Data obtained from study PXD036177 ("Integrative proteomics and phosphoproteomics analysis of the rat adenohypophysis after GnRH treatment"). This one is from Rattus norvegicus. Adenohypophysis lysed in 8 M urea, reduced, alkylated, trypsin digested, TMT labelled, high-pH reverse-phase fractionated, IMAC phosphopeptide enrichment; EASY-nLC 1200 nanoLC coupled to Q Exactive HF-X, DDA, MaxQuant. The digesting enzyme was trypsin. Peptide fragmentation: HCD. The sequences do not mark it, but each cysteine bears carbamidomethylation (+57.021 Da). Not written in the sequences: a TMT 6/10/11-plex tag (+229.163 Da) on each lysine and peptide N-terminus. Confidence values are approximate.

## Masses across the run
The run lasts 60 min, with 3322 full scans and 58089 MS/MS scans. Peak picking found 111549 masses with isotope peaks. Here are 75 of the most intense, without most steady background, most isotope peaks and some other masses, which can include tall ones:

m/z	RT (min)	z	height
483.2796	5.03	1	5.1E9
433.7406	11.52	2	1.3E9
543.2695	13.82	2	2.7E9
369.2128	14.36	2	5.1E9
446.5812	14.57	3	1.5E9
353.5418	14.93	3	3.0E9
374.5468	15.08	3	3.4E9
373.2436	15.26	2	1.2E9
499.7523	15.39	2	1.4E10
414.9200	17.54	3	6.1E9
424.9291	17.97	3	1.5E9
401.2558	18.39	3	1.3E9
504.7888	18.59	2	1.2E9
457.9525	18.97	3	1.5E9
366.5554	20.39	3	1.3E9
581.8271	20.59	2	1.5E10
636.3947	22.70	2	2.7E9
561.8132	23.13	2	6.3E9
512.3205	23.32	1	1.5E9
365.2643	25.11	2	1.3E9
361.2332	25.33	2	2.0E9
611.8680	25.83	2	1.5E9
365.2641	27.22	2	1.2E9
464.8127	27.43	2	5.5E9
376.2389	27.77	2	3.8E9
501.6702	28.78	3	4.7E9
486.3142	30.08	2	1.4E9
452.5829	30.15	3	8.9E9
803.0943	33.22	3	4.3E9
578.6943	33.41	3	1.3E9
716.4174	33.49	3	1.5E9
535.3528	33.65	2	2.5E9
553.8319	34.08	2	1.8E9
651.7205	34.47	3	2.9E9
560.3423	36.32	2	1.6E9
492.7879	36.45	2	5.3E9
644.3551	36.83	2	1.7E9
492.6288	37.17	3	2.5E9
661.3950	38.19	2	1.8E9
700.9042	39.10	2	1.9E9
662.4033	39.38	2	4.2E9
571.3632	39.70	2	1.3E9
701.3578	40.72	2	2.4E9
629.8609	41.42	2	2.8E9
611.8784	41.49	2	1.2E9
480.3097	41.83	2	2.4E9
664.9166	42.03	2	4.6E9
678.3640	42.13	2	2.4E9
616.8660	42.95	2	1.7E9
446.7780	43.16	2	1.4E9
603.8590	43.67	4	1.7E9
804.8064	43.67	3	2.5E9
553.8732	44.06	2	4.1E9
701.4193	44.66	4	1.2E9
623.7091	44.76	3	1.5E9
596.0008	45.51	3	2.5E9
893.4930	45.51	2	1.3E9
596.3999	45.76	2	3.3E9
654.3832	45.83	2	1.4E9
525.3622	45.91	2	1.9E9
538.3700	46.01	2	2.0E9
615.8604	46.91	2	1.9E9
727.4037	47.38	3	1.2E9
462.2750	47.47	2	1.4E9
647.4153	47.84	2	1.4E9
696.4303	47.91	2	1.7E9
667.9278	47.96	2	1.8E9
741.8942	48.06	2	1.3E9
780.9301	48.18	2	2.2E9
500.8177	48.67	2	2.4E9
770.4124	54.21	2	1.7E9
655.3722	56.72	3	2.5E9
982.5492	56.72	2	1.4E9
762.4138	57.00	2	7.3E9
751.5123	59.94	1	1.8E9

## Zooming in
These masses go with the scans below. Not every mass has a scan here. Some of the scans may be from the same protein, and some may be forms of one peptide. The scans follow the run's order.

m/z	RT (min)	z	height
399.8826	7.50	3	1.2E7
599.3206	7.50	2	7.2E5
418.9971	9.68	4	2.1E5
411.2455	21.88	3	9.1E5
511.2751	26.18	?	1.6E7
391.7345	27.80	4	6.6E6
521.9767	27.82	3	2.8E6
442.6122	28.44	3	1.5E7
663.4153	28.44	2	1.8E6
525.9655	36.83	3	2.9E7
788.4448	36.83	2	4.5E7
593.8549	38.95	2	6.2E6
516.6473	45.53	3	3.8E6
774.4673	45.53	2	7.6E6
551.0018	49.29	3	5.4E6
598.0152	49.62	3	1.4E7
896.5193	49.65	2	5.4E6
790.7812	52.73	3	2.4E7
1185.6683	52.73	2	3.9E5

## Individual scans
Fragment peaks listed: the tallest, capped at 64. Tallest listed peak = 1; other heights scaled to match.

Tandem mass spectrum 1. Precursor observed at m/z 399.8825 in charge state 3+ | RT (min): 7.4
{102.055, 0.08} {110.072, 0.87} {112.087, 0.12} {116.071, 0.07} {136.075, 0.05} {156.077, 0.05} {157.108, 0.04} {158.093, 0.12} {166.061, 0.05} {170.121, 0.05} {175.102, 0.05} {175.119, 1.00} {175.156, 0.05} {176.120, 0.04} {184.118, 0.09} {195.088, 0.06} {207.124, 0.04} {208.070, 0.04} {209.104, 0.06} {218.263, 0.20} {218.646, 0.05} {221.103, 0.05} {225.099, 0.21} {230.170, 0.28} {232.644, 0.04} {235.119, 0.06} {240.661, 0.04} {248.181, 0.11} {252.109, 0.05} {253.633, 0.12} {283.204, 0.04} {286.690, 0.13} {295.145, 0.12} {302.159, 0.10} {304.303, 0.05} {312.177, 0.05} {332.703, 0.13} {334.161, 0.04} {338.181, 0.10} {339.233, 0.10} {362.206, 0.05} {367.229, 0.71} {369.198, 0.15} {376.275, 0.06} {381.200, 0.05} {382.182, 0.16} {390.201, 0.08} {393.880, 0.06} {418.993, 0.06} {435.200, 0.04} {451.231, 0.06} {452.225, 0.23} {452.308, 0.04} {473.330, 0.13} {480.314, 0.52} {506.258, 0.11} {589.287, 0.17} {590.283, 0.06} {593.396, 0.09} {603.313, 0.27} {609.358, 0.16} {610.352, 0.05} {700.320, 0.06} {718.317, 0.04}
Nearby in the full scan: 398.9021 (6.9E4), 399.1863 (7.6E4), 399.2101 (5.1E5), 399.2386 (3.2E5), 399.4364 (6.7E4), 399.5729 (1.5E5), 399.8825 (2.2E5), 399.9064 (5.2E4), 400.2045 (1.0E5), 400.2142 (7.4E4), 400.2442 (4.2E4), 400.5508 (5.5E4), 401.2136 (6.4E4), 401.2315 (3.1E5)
Peak labels:
175.119  y1 +R
338.181  y2 +Y
452.225  y3 +N
589.287  y4 +H
295.145  y4 2+
718.317  y5 +E
367.229  b1 +H
184.118  b1 2+
480.314  b2 +L
240.661  b2 2+
609.358  b3 +E
157.108  y1-H2O
158.093  y1-NH3
435.200  y3-NH3
700.320  y5-H2O
339.233  a1
393.880  precursor-H2O 3+
252.109  int. HN
102.055  E immonium
110.072  H immonium
112.087  R-NH3 immonium
136.075  Y immonium
230.170  intact tag
Possible sequences:
- HLEHNYR (0.99)
Source protein: Lysophosphatidylglycerol acyltransferase 1 (Lpgat1, F1LTX8)

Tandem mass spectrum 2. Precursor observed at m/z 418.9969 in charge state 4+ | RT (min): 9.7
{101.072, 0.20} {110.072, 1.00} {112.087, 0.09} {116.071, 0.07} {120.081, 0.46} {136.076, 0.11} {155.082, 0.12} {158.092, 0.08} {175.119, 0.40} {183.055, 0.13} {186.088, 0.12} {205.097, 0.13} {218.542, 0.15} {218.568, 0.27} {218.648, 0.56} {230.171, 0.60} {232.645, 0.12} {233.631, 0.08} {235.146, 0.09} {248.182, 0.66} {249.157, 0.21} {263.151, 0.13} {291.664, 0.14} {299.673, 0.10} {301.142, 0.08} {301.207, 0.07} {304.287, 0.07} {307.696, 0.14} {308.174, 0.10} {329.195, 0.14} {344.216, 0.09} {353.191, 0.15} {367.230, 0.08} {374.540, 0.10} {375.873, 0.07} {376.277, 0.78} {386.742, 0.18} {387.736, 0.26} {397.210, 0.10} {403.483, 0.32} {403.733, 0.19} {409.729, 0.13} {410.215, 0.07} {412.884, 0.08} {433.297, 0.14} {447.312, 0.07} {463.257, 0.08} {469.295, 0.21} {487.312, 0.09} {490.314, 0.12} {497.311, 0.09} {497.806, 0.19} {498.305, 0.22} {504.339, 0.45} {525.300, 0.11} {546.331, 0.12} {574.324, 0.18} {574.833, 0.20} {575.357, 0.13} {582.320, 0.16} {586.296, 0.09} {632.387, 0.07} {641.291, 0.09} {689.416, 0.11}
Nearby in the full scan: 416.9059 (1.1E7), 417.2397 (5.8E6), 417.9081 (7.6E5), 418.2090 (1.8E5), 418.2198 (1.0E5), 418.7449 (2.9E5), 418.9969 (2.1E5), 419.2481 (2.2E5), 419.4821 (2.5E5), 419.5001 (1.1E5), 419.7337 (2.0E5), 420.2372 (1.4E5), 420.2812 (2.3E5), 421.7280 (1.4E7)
Peak labels:
376.277  y1 +K
469.295  y7 2+
497.806  y8 2+ +G
546.331  y9 2+ +P
525.300  b3 +TGH
263.151  b3 2+
582.320  b4 +G
291.664  b4 2+
110.072  H immonium
112.087  R-NH3 immonium
230.171  intact tag
498.305  y8 2+ isotope
Possible sequences:
- TGHGPGPGPGRPK (0.90)
Source protein: Transcriptional adapter 3 (Tada3, Q4V8F5)

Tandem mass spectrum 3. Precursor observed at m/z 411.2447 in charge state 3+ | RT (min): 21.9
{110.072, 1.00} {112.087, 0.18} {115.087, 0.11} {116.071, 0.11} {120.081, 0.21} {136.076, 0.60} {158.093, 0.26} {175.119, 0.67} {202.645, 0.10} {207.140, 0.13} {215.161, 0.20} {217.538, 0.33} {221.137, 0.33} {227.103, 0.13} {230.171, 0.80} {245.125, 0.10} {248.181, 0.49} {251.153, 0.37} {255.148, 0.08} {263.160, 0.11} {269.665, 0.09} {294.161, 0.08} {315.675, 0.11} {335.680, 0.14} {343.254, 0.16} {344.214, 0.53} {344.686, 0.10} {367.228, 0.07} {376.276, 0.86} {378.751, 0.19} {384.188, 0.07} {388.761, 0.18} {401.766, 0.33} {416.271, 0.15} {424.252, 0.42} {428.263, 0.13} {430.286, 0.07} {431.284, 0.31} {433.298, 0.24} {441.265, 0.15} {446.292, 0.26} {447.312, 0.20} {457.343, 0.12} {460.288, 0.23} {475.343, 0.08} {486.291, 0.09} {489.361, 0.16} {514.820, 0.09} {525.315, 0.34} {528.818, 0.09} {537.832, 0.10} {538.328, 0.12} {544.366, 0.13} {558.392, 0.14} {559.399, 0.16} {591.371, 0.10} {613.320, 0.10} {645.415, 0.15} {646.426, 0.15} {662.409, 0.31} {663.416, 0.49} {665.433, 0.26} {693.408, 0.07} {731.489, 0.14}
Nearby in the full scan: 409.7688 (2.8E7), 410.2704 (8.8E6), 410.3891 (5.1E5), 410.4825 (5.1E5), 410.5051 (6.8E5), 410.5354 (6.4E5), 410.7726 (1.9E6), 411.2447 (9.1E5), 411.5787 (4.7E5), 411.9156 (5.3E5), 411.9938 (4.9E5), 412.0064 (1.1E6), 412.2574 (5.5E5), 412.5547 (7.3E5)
Peak labels:
175.119  y1 +R
428.263  y4 +GVP
525.315  y5 +P
263.160  y5 2+
693.408  y7 +PA
344.214  b2 +GG
441.265  b3 +P
538.328  b4 +P
158.093  y1-NH3
255.148  y2-NH3
112.087  R-NH3 immonium
230.171  intact tag
Possible sequences:
- GGPPPAPGVPR at M+1 (0.99)
Source protein: GTP-binding protein REM 2 (Rem2, Q9WTY2)

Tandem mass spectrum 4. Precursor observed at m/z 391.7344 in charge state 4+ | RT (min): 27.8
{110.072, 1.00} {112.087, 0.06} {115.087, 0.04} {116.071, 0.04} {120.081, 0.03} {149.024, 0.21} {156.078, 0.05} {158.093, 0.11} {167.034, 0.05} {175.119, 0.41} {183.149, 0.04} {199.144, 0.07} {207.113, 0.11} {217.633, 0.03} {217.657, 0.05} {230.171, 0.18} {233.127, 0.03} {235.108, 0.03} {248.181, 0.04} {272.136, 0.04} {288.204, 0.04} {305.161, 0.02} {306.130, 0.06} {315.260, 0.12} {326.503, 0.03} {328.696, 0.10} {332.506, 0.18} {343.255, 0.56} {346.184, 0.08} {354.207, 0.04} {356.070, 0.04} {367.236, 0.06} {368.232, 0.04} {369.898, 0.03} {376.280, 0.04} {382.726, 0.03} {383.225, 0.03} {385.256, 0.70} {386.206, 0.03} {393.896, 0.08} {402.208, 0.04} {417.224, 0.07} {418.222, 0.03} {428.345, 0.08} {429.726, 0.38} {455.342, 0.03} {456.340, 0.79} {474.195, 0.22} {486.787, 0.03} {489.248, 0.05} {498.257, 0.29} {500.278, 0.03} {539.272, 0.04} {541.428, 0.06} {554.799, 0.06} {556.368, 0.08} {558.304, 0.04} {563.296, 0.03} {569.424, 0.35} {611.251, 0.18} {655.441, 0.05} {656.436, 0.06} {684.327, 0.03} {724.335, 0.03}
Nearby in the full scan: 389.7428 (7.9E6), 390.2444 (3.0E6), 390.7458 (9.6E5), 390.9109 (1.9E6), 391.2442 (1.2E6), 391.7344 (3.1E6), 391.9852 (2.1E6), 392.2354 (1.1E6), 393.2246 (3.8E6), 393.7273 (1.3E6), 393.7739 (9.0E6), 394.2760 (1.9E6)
Peak labels:
175.119  y1 +R
288.204  y2 +I
385.256  y3 +P
328.696  y5 2+ +RD
386.206  y6 2+ +D
429.726  y7 2+ +S
498.257  y8 2+ +H
332.506  y8 3+
554.799  y9 2+ +L
343.255  b1 +L
456.340  b2 +L
569.424  b3 +L
393.896  b8 3+
158.093  y1-NH3
368.232  y3-NH3
489.248  y8-H2O 2+
315.260  a1
428.345  a2
541.428  a3
272.136  int. DR
474.195  int. SDRD
110.072  H immonium
112.087  R-NH3 immonium
230.171  intact tag
Possible sequences:
- LLLHSDRDPIR (0.99)
Source protein: Sec1 family domain-containing protein 1 (Scfd1, Q62991)

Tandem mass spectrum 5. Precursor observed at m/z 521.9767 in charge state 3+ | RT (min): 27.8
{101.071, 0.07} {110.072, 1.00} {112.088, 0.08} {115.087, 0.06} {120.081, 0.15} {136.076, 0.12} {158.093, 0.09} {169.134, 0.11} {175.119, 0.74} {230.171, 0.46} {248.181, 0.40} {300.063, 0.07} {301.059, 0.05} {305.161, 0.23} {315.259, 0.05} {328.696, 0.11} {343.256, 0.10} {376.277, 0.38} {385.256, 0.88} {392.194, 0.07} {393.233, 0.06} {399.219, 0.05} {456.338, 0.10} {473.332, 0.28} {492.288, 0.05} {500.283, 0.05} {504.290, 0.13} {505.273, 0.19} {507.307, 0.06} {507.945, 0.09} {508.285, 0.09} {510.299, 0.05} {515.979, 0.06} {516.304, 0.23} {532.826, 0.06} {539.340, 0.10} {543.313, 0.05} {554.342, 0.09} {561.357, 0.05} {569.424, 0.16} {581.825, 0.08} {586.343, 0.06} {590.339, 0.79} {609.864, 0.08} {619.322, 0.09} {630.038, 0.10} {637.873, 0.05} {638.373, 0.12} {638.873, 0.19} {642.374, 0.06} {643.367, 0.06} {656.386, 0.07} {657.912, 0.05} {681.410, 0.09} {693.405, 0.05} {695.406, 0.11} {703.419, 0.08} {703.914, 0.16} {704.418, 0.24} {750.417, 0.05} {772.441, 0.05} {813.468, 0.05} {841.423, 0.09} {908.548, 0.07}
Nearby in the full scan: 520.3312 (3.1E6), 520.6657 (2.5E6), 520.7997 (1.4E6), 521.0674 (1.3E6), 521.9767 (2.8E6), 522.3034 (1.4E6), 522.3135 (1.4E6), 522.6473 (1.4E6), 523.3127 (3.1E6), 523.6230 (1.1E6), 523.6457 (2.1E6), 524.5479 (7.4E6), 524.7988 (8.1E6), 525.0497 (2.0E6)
Same neutral mass as scan 4, in a different charge state and at about the same time. Shared peaks include scan 4's b1, b2, b3, y1, y3 and y5 2+.
Peak labels:
175.119  y1 +R
385.256  y3 +PI
500.283  y4 +D
656.386  y5 +R
328.696  y5 2+
343.256  b1 +L
456.338  b2 +L
569.424  b3 +L
908.548  b6 +HSD
532.826  b7 2+ +R
590.339  b8 2+ +D
695.406  b10 2+ +PI
158.093  y1-NH3
638.373  y5-H2O
841.423  y7-NH3
581.825  b8-NH3 2+
315.259  a1
515.979  precursor-H2O 3+
516.304  precursor-NH3 3+
110.072  H immonium
112.088  R-NH3 immonium
230.171  intact tag
Possible sequences:
- LLLHSDRDPIR (0.99)
Source protein: Sec1 family domain-containing protein 1 (Scfd1, Q62991)

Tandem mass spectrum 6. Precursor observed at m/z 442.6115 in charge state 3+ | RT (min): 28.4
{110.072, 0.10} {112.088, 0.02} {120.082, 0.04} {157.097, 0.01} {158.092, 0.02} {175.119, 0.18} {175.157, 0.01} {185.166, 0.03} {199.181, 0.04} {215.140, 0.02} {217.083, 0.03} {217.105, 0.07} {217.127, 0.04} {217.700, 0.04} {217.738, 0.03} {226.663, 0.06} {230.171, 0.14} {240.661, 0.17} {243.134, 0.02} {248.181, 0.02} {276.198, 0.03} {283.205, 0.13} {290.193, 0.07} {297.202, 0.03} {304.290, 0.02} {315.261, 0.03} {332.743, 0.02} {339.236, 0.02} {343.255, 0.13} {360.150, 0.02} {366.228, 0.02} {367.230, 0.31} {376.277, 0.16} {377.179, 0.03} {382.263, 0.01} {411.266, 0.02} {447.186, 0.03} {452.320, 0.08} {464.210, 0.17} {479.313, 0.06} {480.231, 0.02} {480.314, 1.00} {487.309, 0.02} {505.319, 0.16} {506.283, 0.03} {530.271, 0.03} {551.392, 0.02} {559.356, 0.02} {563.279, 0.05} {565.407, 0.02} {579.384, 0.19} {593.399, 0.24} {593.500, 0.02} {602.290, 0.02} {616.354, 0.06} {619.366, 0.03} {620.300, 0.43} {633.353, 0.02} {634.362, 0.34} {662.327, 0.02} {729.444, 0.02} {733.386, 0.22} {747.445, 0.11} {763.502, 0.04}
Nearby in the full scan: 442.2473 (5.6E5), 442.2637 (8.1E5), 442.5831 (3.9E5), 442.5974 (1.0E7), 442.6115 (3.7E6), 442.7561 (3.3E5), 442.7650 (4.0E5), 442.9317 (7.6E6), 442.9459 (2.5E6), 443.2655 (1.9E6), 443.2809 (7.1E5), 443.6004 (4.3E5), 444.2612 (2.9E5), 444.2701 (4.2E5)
Peak labels:
376.277  y1 +K
505.319  y2 +E
634.362  y3 +E
747.445  y4 +I
343.255  b1 +L
480.314  b2 +H
240.661  b2 2+
579.384  b3 +V
290.193  b3 2+
487.309  y2-H2O
616.354  y3-H2O
315.261  a1
452.320  a2
551.392  a3
215.140  int. IE-CO
243.134  int. IE
110.072  H immonium
230.171  intact tag
Possible sequences:
- LHVIEEK (0.98)
Source protein: Threonine--tRNA ligase, mitochondrial (Tars2, Q68FW7)
Likely co-fragmented peptide: HLIIGVSSDR, charge 3, m/z 442.60; its peaks: y1 175.119, y3 377.179, y4 464.210, y5 563.279, b3 593.399, y6 620.300, y7 733.386, b5 763.502

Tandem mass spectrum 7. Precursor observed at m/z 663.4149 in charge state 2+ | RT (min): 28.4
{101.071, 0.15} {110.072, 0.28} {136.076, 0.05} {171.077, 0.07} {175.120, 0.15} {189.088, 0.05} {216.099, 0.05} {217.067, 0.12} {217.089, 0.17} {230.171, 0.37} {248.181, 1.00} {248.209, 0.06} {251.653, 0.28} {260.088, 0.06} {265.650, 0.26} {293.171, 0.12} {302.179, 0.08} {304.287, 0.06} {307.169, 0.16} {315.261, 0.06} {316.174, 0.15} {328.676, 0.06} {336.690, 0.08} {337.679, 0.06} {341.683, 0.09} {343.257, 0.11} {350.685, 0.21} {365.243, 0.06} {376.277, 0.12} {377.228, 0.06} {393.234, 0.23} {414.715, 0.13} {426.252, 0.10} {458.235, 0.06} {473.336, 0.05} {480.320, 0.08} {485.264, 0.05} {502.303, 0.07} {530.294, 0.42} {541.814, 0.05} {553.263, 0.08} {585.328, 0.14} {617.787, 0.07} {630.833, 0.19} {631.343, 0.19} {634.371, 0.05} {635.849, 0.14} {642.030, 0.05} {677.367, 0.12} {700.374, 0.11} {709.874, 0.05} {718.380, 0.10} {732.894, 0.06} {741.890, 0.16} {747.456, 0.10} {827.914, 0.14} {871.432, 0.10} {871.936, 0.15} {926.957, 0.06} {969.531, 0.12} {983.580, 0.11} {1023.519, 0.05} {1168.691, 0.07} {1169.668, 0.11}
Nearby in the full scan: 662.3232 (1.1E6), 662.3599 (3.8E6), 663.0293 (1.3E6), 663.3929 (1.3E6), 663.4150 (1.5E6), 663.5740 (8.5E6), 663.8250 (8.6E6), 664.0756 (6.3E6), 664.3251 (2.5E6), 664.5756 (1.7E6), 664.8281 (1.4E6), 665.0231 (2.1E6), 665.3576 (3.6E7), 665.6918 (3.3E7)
Same neutral mass as scan 6, in a different charge state and at about the same time. The peaks in common include that scan's b1, b2, y1, y3 and y4.
Peak labels:
376.277  y1 +K
634.371  y3 +EE
747.456  y4 +I
983.580  y6 +HV
343.257  b1 +L
480.320  b2 +H
315.261  a1
110.072  H immonium
230.171  intact tag
Possible sequences:
- LHVIEEK (0.85)
- LHVELEK (0.05)
Source protein: Threonine--tRNA ligase, mitochondrial (Tars2, Q68FW7)

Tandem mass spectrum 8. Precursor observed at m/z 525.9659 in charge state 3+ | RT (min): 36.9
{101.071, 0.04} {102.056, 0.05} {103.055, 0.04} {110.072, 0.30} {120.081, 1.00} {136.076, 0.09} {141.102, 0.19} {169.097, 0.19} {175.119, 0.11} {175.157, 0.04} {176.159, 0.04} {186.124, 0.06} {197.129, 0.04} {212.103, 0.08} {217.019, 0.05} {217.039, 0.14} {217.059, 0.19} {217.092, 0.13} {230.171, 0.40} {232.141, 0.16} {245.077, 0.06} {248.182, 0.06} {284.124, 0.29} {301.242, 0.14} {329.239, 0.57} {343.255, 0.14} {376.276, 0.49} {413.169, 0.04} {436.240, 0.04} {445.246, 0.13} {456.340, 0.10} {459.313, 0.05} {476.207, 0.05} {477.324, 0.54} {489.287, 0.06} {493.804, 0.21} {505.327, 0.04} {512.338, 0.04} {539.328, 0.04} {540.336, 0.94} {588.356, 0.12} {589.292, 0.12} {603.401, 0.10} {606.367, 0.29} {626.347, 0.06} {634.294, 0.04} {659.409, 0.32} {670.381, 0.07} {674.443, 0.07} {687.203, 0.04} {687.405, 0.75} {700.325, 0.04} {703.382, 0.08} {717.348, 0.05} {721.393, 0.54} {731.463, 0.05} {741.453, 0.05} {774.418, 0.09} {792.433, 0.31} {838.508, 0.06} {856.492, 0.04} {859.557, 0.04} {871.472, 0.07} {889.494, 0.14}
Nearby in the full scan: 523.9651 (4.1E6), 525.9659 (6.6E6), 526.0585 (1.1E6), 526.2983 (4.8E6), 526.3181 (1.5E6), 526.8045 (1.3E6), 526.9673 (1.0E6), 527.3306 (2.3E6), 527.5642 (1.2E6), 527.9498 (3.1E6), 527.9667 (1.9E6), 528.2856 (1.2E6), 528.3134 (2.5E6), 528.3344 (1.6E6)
Peak labels:
376.276  y1 +K
477.324  y2 +T
606.367  y3 +E
721.393  y4 +D
792.433  y5 +A
445.246  y6 2+ +P
329.239  b1 +V
540.336  b3 +PN
687.405  b4 +F
459.313  y2-H2O
588.356  y3-H2O
703.382  y4-H2O
774.418  y5-H2O
871.472  y6-H2O
436.240  y6-H2O 2+
670.381  b4-NH3
301.242  a1
512.338  a3
659.409  a4
141.102  int. PA-CO
169.097  int. PA
212.103  int. PN
245.077  int. DE
284.124  int. PAD
413.169  int. PADE
102.056  E immonium
120.081  F immonium
230.171  intact tag
Possible sequences:
- VPNFPADETK (0.99)
Source protein: Glutamine--tRNA ligase (Qars1, Q66H61)

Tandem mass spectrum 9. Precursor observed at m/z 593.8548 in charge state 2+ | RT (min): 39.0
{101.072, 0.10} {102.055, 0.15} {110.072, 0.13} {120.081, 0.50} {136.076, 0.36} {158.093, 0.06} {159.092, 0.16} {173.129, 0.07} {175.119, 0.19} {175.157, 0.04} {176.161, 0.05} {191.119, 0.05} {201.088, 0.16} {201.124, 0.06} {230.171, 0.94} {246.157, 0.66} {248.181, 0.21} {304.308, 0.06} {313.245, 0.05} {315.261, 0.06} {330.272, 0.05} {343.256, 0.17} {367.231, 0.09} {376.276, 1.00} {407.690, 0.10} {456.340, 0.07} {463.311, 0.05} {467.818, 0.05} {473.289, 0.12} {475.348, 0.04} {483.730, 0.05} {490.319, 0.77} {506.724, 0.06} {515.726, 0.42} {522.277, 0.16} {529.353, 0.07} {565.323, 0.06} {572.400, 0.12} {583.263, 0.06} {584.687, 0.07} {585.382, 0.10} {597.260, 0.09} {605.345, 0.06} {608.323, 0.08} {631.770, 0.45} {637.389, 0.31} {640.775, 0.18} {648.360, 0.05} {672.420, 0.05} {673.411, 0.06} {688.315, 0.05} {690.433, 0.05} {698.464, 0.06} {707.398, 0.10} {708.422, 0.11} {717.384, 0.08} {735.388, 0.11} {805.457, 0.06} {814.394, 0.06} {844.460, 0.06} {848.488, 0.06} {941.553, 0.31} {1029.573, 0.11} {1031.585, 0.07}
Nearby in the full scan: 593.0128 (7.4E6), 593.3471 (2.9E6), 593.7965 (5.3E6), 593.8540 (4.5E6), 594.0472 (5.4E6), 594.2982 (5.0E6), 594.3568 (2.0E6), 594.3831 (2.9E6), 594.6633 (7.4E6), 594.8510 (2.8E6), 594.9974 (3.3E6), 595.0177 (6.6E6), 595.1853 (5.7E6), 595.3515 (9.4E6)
Peak labels:
175.119  y1 +R
246.157  y2 +A
844.460  y7
343.256  b1 +L
456.340  b2 +L
585.382  b3 +E
698.464  b4 +L
941.553  b6 +QD
158.093  y1-NH3
315.261  a1
101.072  Q immonium
102.055  E immonium
230.171  intact tag
Possible sequences:
- LLELQDAR (0.99)
Source protein: Threonine--tRNA ligase, mitochondrial (Tars2, Q68FW7)

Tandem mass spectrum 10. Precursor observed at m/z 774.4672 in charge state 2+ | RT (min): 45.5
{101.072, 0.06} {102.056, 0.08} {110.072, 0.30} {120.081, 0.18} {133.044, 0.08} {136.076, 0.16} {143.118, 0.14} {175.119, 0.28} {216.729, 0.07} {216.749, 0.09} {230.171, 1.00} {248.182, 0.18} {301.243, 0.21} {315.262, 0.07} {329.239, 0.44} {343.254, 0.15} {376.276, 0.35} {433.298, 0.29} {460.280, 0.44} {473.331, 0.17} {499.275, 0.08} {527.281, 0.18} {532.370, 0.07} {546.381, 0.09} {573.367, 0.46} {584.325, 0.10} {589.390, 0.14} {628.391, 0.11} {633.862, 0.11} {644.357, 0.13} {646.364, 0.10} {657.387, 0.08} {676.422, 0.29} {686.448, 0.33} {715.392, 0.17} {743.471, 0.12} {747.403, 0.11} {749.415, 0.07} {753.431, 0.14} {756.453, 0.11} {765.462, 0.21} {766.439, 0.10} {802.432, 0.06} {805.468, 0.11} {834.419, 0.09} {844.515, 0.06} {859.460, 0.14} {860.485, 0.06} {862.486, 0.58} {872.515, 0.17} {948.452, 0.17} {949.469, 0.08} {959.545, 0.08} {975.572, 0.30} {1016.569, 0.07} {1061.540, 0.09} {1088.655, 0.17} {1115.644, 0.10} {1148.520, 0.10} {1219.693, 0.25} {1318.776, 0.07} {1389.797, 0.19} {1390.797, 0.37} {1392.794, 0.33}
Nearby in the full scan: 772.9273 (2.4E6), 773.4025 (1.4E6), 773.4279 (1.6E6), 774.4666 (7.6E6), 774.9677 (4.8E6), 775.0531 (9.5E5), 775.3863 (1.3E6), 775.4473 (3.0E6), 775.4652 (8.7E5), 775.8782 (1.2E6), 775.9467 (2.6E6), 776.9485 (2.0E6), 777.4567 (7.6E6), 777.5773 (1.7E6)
Peak labels:
376.276  y1 +K
433.298  y2 +G
532.370  y3 +V
589.390  y4 +G
676.422  y5 +S
805.468  y6 +E
862.486  y7 +G
975.572  y8 +L
1088.655  y9 +L
1219.693  y10 +M
329.239  b1 +V
460.280  b2 +M
573.367  b3 +L
686.448  b4 +L
743.471  b5 +G
872.515  b6 +E
959.545  b7 +S
1016.569  b8 +G
1115.644  b9 +V
301.243  a1
844.515  a6
765.462  precursor-H2O 2+
102.056  E immonium
230.171  intact tag
Possible sequences:
- VMLLGESGVGK (0.99)
Source protein: GTP-binding protein REM 2 (Rem2, Q9WTY2)

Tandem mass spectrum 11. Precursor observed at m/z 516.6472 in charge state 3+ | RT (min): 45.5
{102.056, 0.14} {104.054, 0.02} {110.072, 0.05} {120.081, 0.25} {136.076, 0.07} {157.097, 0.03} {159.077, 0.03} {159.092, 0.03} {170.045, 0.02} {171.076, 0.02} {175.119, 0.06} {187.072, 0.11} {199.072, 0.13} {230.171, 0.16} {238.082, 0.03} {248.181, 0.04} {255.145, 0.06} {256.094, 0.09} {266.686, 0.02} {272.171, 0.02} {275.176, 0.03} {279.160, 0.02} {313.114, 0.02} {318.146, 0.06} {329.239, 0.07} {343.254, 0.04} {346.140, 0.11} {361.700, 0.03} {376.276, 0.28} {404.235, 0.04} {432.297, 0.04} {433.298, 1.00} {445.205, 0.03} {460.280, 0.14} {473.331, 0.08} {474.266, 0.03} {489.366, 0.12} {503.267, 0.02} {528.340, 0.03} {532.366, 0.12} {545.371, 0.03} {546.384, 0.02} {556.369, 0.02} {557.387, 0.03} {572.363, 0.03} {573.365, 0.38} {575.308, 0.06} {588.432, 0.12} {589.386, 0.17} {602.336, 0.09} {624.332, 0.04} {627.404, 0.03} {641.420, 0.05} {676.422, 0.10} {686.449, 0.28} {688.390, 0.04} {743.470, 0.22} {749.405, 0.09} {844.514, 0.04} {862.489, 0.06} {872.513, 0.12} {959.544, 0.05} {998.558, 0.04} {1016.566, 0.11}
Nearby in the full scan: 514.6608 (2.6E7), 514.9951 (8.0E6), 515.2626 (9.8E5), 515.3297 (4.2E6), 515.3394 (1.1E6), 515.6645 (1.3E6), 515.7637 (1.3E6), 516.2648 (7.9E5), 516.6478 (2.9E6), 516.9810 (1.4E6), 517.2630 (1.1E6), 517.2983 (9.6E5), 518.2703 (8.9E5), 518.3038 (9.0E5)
Same neutral mass as scan 10, in a different charge state and at about the same time. Shared peaks include that scan's b7, b8, y1, y2, y3, y4, y5 and y7.
Peak labels:
376.276  y1 +K
433.298  y2 +G
532.366  y3 +V
266.686  y3 2+
589.386  y4 +G
676.422  y5 +S
862.489  y7 +GE
329.239  b1 +V
460.280  b2 +M
573.365  b3 +L
686.449  b4 +L
743.470  b5 +G
872.513  b6 +E
959.544  b7 +S
1016.566  b8 +G
572.363  y4-NH3
998.558  b8-H2O
545.371  a3
844.514  a6
157.097  int. GV
159.077  int. GE-CO
187.072  int. GE
102.056  E immonium
104.054  M immonium
230.171  intact tag
Possible sequences:
- VMLLGESGVGK (0.90)
- MVLIGESGVGK (0.10)
Source protein: GTP-binding protein REM 2 (Rem2, Q9WTY2)

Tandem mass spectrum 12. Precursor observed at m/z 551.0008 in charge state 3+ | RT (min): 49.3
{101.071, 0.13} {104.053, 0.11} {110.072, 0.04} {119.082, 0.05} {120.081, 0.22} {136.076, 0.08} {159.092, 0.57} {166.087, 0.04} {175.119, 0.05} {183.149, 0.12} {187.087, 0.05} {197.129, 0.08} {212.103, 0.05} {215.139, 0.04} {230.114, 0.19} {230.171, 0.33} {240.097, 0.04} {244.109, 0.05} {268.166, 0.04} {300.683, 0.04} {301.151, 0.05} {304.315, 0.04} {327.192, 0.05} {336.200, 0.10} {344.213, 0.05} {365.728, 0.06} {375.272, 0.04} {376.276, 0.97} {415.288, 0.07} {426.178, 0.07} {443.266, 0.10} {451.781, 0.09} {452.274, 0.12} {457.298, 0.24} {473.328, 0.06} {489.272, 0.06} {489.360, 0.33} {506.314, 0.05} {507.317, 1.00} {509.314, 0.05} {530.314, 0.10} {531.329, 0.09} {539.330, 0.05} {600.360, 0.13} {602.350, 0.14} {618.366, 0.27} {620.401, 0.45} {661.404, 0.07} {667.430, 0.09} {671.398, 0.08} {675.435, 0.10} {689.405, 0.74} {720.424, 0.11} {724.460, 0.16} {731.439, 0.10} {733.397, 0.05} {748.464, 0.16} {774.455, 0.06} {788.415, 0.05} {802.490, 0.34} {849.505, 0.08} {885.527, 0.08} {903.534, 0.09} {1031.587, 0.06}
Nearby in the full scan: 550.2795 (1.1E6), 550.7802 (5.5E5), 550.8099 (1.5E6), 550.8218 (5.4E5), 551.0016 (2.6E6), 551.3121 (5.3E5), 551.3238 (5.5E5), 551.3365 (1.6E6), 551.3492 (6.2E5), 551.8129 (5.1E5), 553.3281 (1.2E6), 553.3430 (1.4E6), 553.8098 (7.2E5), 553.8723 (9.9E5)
Peak labels:
376.276  y1 +K
507.317  y2 +M
620.401  y3 +L
748.464  y4 +Q
849.505  y5 +T
531.329  b3 +TSL
618.366  b4 +S
689.405  b5 +A
802.490  b6 +L
903.534  b7 +T
1031.587  b8 +Q
731.439  y4-NH3
600.360  b4-H2O
671.398  b5-H2O
885.527  b7-H2O
661.404  a5
197.129  int. LT-H2O
212.103  int. TQ-H2O
215.139  int. LT
230.114  int. TQ
101.071  Q immonium
104.053  M immonium
230.171  intact tag
Possible sequences:
- TSLSALTQLMK (0.99)
Source protein: Syntaxin binding protein 3 (Stxbp3, Q99PV2)

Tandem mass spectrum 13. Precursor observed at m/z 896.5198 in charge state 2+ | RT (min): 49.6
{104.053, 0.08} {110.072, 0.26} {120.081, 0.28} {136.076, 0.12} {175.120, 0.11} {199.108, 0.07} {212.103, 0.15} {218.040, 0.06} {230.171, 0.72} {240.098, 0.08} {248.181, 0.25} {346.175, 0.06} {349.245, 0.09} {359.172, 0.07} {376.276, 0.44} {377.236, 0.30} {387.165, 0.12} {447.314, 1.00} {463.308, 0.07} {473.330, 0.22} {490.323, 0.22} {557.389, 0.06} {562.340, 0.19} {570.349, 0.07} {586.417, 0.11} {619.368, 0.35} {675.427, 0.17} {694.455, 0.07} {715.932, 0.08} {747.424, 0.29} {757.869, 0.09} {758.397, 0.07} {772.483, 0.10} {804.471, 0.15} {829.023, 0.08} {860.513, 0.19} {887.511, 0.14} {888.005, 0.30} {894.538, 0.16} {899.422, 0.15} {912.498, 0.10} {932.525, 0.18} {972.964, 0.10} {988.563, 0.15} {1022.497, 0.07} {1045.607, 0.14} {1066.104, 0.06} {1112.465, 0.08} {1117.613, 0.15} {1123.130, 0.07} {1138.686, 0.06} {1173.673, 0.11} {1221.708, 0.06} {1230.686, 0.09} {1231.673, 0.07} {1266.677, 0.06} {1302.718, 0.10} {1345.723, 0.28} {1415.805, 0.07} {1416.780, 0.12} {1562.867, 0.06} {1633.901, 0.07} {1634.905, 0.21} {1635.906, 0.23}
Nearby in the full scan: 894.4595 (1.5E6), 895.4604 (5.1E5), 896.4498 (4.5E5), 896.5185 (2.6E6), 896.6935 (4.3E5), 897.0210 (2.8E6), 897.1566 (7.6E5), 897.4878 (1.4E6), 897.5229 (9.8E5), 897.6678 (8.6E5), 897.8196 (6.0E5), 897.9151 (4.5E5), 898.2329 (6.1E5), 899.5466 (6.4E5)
Peak labels:
376.276  y1 +K
447.314  y2 +A
562.340  y3 +D
675.427  y4 +L
804.471  y5 +E
932.525  y6 +Q
1045.607  y7 +L
1173.673  y8 +Q
1302.718  y9 +E
1415.805  y10 +L
377.236  b1 +F
490.323  b2 +L
619.368  b3 +E
747.424  b4 +Q
860.513  b5 +L
988.563  b6 +Q
1117.613  b7 +E
1230.686  b8 +L
1345.723  b9 +D
1416.780  b10 +A
349.245  a1
887.511  precursor-H2O 2+
888.005  precursor-NH3 2+
120.081  F immonium
230.171  intact tag
Possible sequences:
- FLEQLQELDAK (0.99)
Source protein: Vacuolar protein sorting-associated protein 52 homolog (Vps52, O55166)

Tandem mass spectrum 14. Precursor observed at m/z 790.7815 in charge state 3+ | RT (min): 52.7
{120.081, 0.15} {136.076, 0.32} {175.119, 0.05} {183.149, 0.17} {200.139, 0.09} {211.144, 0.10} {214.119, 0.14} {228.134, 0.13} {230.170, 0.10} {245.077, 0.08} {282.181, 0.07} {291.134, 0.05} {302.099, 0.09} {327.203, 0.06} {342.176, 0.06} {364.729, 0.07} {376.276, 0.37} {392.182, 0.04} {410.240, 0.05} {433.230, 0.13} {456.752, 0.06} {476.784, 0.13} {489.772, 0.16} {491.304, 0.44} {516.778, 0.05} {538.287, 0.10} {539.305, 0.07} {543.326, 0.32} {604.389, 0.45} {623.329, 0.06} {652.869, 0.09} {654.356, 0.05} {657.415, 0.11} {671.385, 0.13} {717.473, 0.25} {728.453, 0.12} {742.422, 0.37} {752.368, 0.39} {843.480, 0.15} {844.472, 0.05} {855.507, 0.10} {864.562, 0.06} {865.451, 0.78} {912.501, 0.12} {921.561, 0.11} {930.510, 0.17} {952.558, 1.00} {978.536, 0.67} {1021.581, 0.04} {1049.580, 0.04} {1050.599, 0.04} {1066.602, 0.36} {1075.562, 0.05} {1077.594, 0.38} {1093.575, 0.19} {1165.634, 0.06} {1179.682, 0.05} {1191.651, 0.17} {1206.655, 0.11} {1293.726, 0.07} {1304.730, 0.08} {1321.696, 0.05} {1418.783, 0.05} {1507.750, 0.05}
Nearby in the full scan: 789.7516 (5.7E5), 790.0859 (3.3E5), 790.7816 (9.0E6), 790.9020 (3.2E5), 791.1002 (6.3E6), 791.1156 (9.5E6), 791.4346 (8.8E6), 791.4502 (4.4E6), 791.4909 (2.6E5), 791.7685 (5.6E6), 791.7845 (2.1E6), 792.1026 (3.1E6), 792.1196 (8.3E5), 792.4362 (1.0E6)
Peak labels:
175.119  y1 +R
543.326  y5
671.385  y6 +Q
742.422  y7 +A
855.507  y8 +I
952.558  y9 +P
476.784  y9 2+
1066.602  y10 +N
1179.682  y11 +L
1293.726  y12 +N
623.329  b3 +TYE
752.368  b4 +E
865.451  b5 +L
978.536  b6 +L
1191.651  b8 +VN
1304.730  b9 +L
1418.783  b10 +N
654.356  y6-NH3
1049.580  y10-NH3
930.510  y17-NH3 2+
183.149  int. PI-CO
200.139  int. NL-CO
211.144  int. PI
214.119  int. VN
228.134  int. NL
282.181  int. PIA
327.203  int. LVN
342.176  int. NLN
410.240  int. PIAQ
136.076  Y immonium
230.170  intact tag
Possible sequences:
- TYEELLVNLNPIAQPLASR (0.99)
Source protein: H/ACA ribonucleoprotein complex subunit 2 (Nhp2, A6HE60)

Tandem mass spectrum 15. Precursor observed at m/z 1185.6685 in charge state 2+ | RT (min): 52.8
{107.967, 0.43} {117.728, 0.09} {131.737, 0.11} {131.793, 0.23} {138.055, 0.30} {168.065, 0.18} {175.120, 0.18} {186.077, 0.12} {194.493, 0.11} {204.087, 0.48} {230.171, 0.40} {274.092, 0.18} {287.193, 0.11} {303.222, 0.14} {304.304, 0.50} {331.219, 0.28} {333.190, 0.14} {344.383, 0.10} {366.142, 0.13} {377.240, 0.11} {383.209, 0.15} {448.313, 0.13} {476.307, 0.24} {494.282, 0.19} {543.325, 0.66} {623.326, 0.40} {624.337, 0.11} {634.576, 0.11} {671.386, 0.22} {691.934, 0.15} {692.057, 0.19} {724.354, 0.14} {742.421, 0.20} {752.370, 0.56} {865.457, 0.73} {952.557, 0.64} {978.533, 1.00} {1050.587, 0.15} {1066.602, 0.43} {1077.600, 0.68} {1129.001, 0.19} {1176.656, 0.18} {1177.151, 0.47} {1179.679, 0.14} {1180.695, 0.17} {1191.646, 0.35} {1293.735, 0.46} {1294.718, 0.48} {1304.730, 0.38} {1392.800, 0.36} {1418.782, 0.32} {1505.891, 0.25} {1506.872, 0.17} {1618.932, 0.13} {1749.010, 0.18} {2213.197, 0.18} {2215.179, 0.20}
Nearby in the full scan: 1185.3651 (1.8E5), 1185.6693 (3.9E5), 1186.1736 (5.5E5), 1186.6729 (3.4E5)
Same neutral mass as scan 14, in a different charge state and at about the same time. The peaks in common include scan 14's y1, y5, y6, y7, y9, y10, y11 and y12.
Peak labels:
175.120  y1 +R
333.190  y3 +AS
543.325  y5 +PL
671.386  y6 +Q
742.421  y7 +A
952.557  y9 +PI
1066.602  y10 +N
1179.679  y11 +L
1293.735  y12 +N
1392.800  y13 +V
1505.891  y14 +L
331.219  b1 +T
494.282  b2 +Y
623.326  b3 +E
752.370  b4 +E
865.457  b5 +L
978.533  b6 +L
1077.600  b7 +V
1191.646  b8 +N
1304.730  b9 +L
1418.782  b10 +N
303.222  a1
1176.656  precursor-H2O 2+
1177.151  precursor-NH3 2+
230.171  intact tag
Possible sequences:
- TYEELLVNLNPIAQPLASR (0.99)
Source protein: H/ACA ribonucleoprotein complex subunit 2 (Nhp2, A6HE60)

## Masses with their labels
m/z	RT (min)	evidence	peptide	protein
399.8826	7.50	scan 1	HLEHNYR	Lpgat1
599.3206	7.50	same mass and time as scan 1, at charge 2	HLEHNYR	Lpgat1
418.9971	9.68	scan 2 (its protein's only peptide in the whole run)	TGHGPGPGPGRPK	Tada3 (rests on one peptide)
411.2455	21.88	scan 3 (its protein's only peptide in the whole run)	GGPPPAPGVPR at M+1	Rem2 (rests on one peptide)
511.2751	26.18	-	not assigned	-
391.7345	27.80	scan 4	LLLHSDRDPIR	Scfd1
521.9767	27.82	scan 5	LLLHSDRDPIR	Scfd1
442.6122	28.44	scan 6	LHVIEEK	Tars2
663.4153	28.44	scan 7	LHVIEEK	Tars2
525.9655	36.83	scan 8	VPNFPADETK	Qars1
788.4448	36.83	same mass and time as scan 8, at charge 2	VPNFPADETK	Qars1
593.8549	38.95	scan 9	LLELQDAR	Tars2
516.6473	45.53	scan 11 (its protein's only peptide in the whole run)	VMLLGESGVGK	Rem2 (rests on one peptide)
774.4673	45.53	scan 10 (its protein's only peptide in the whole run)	VMLLGESGVGK	Rem2 (rests on one peptide)
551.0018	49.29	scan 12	TSLSALTQLMK	Stxbp3
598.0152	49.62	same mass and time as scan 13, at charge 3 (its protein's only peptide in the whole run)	FLEQLQELDAK	Vps52 (rests on one peptide)
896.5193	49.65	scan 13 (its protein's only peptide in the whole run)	FLEQLQELDAK	Vps52 (rests on one peptide)
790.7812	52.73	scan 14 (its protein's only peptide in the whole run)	TYEELLVNLNPIAQPLASR	Nhp2 (rests on one peptide)
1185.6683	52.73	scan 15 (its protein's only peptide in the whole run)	TYEELLVNLNPIAQPLASR	Nhp2 (rests on one peptide)

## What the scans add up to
- Scans 3, 10 and 11: 2 peptides of GTP-binding protein REM 2 (Rem2, Q9WTY2). These scans cover residues 55-65 and 118-128 of its 341 residues.
- Scans 6, 7 and 9: 2 peptides of Threonine--tRNA ligase, mitochondrial (Tars2, Q68FW7). These scans cover residues 221-227 and 708-715 of its 723 residues.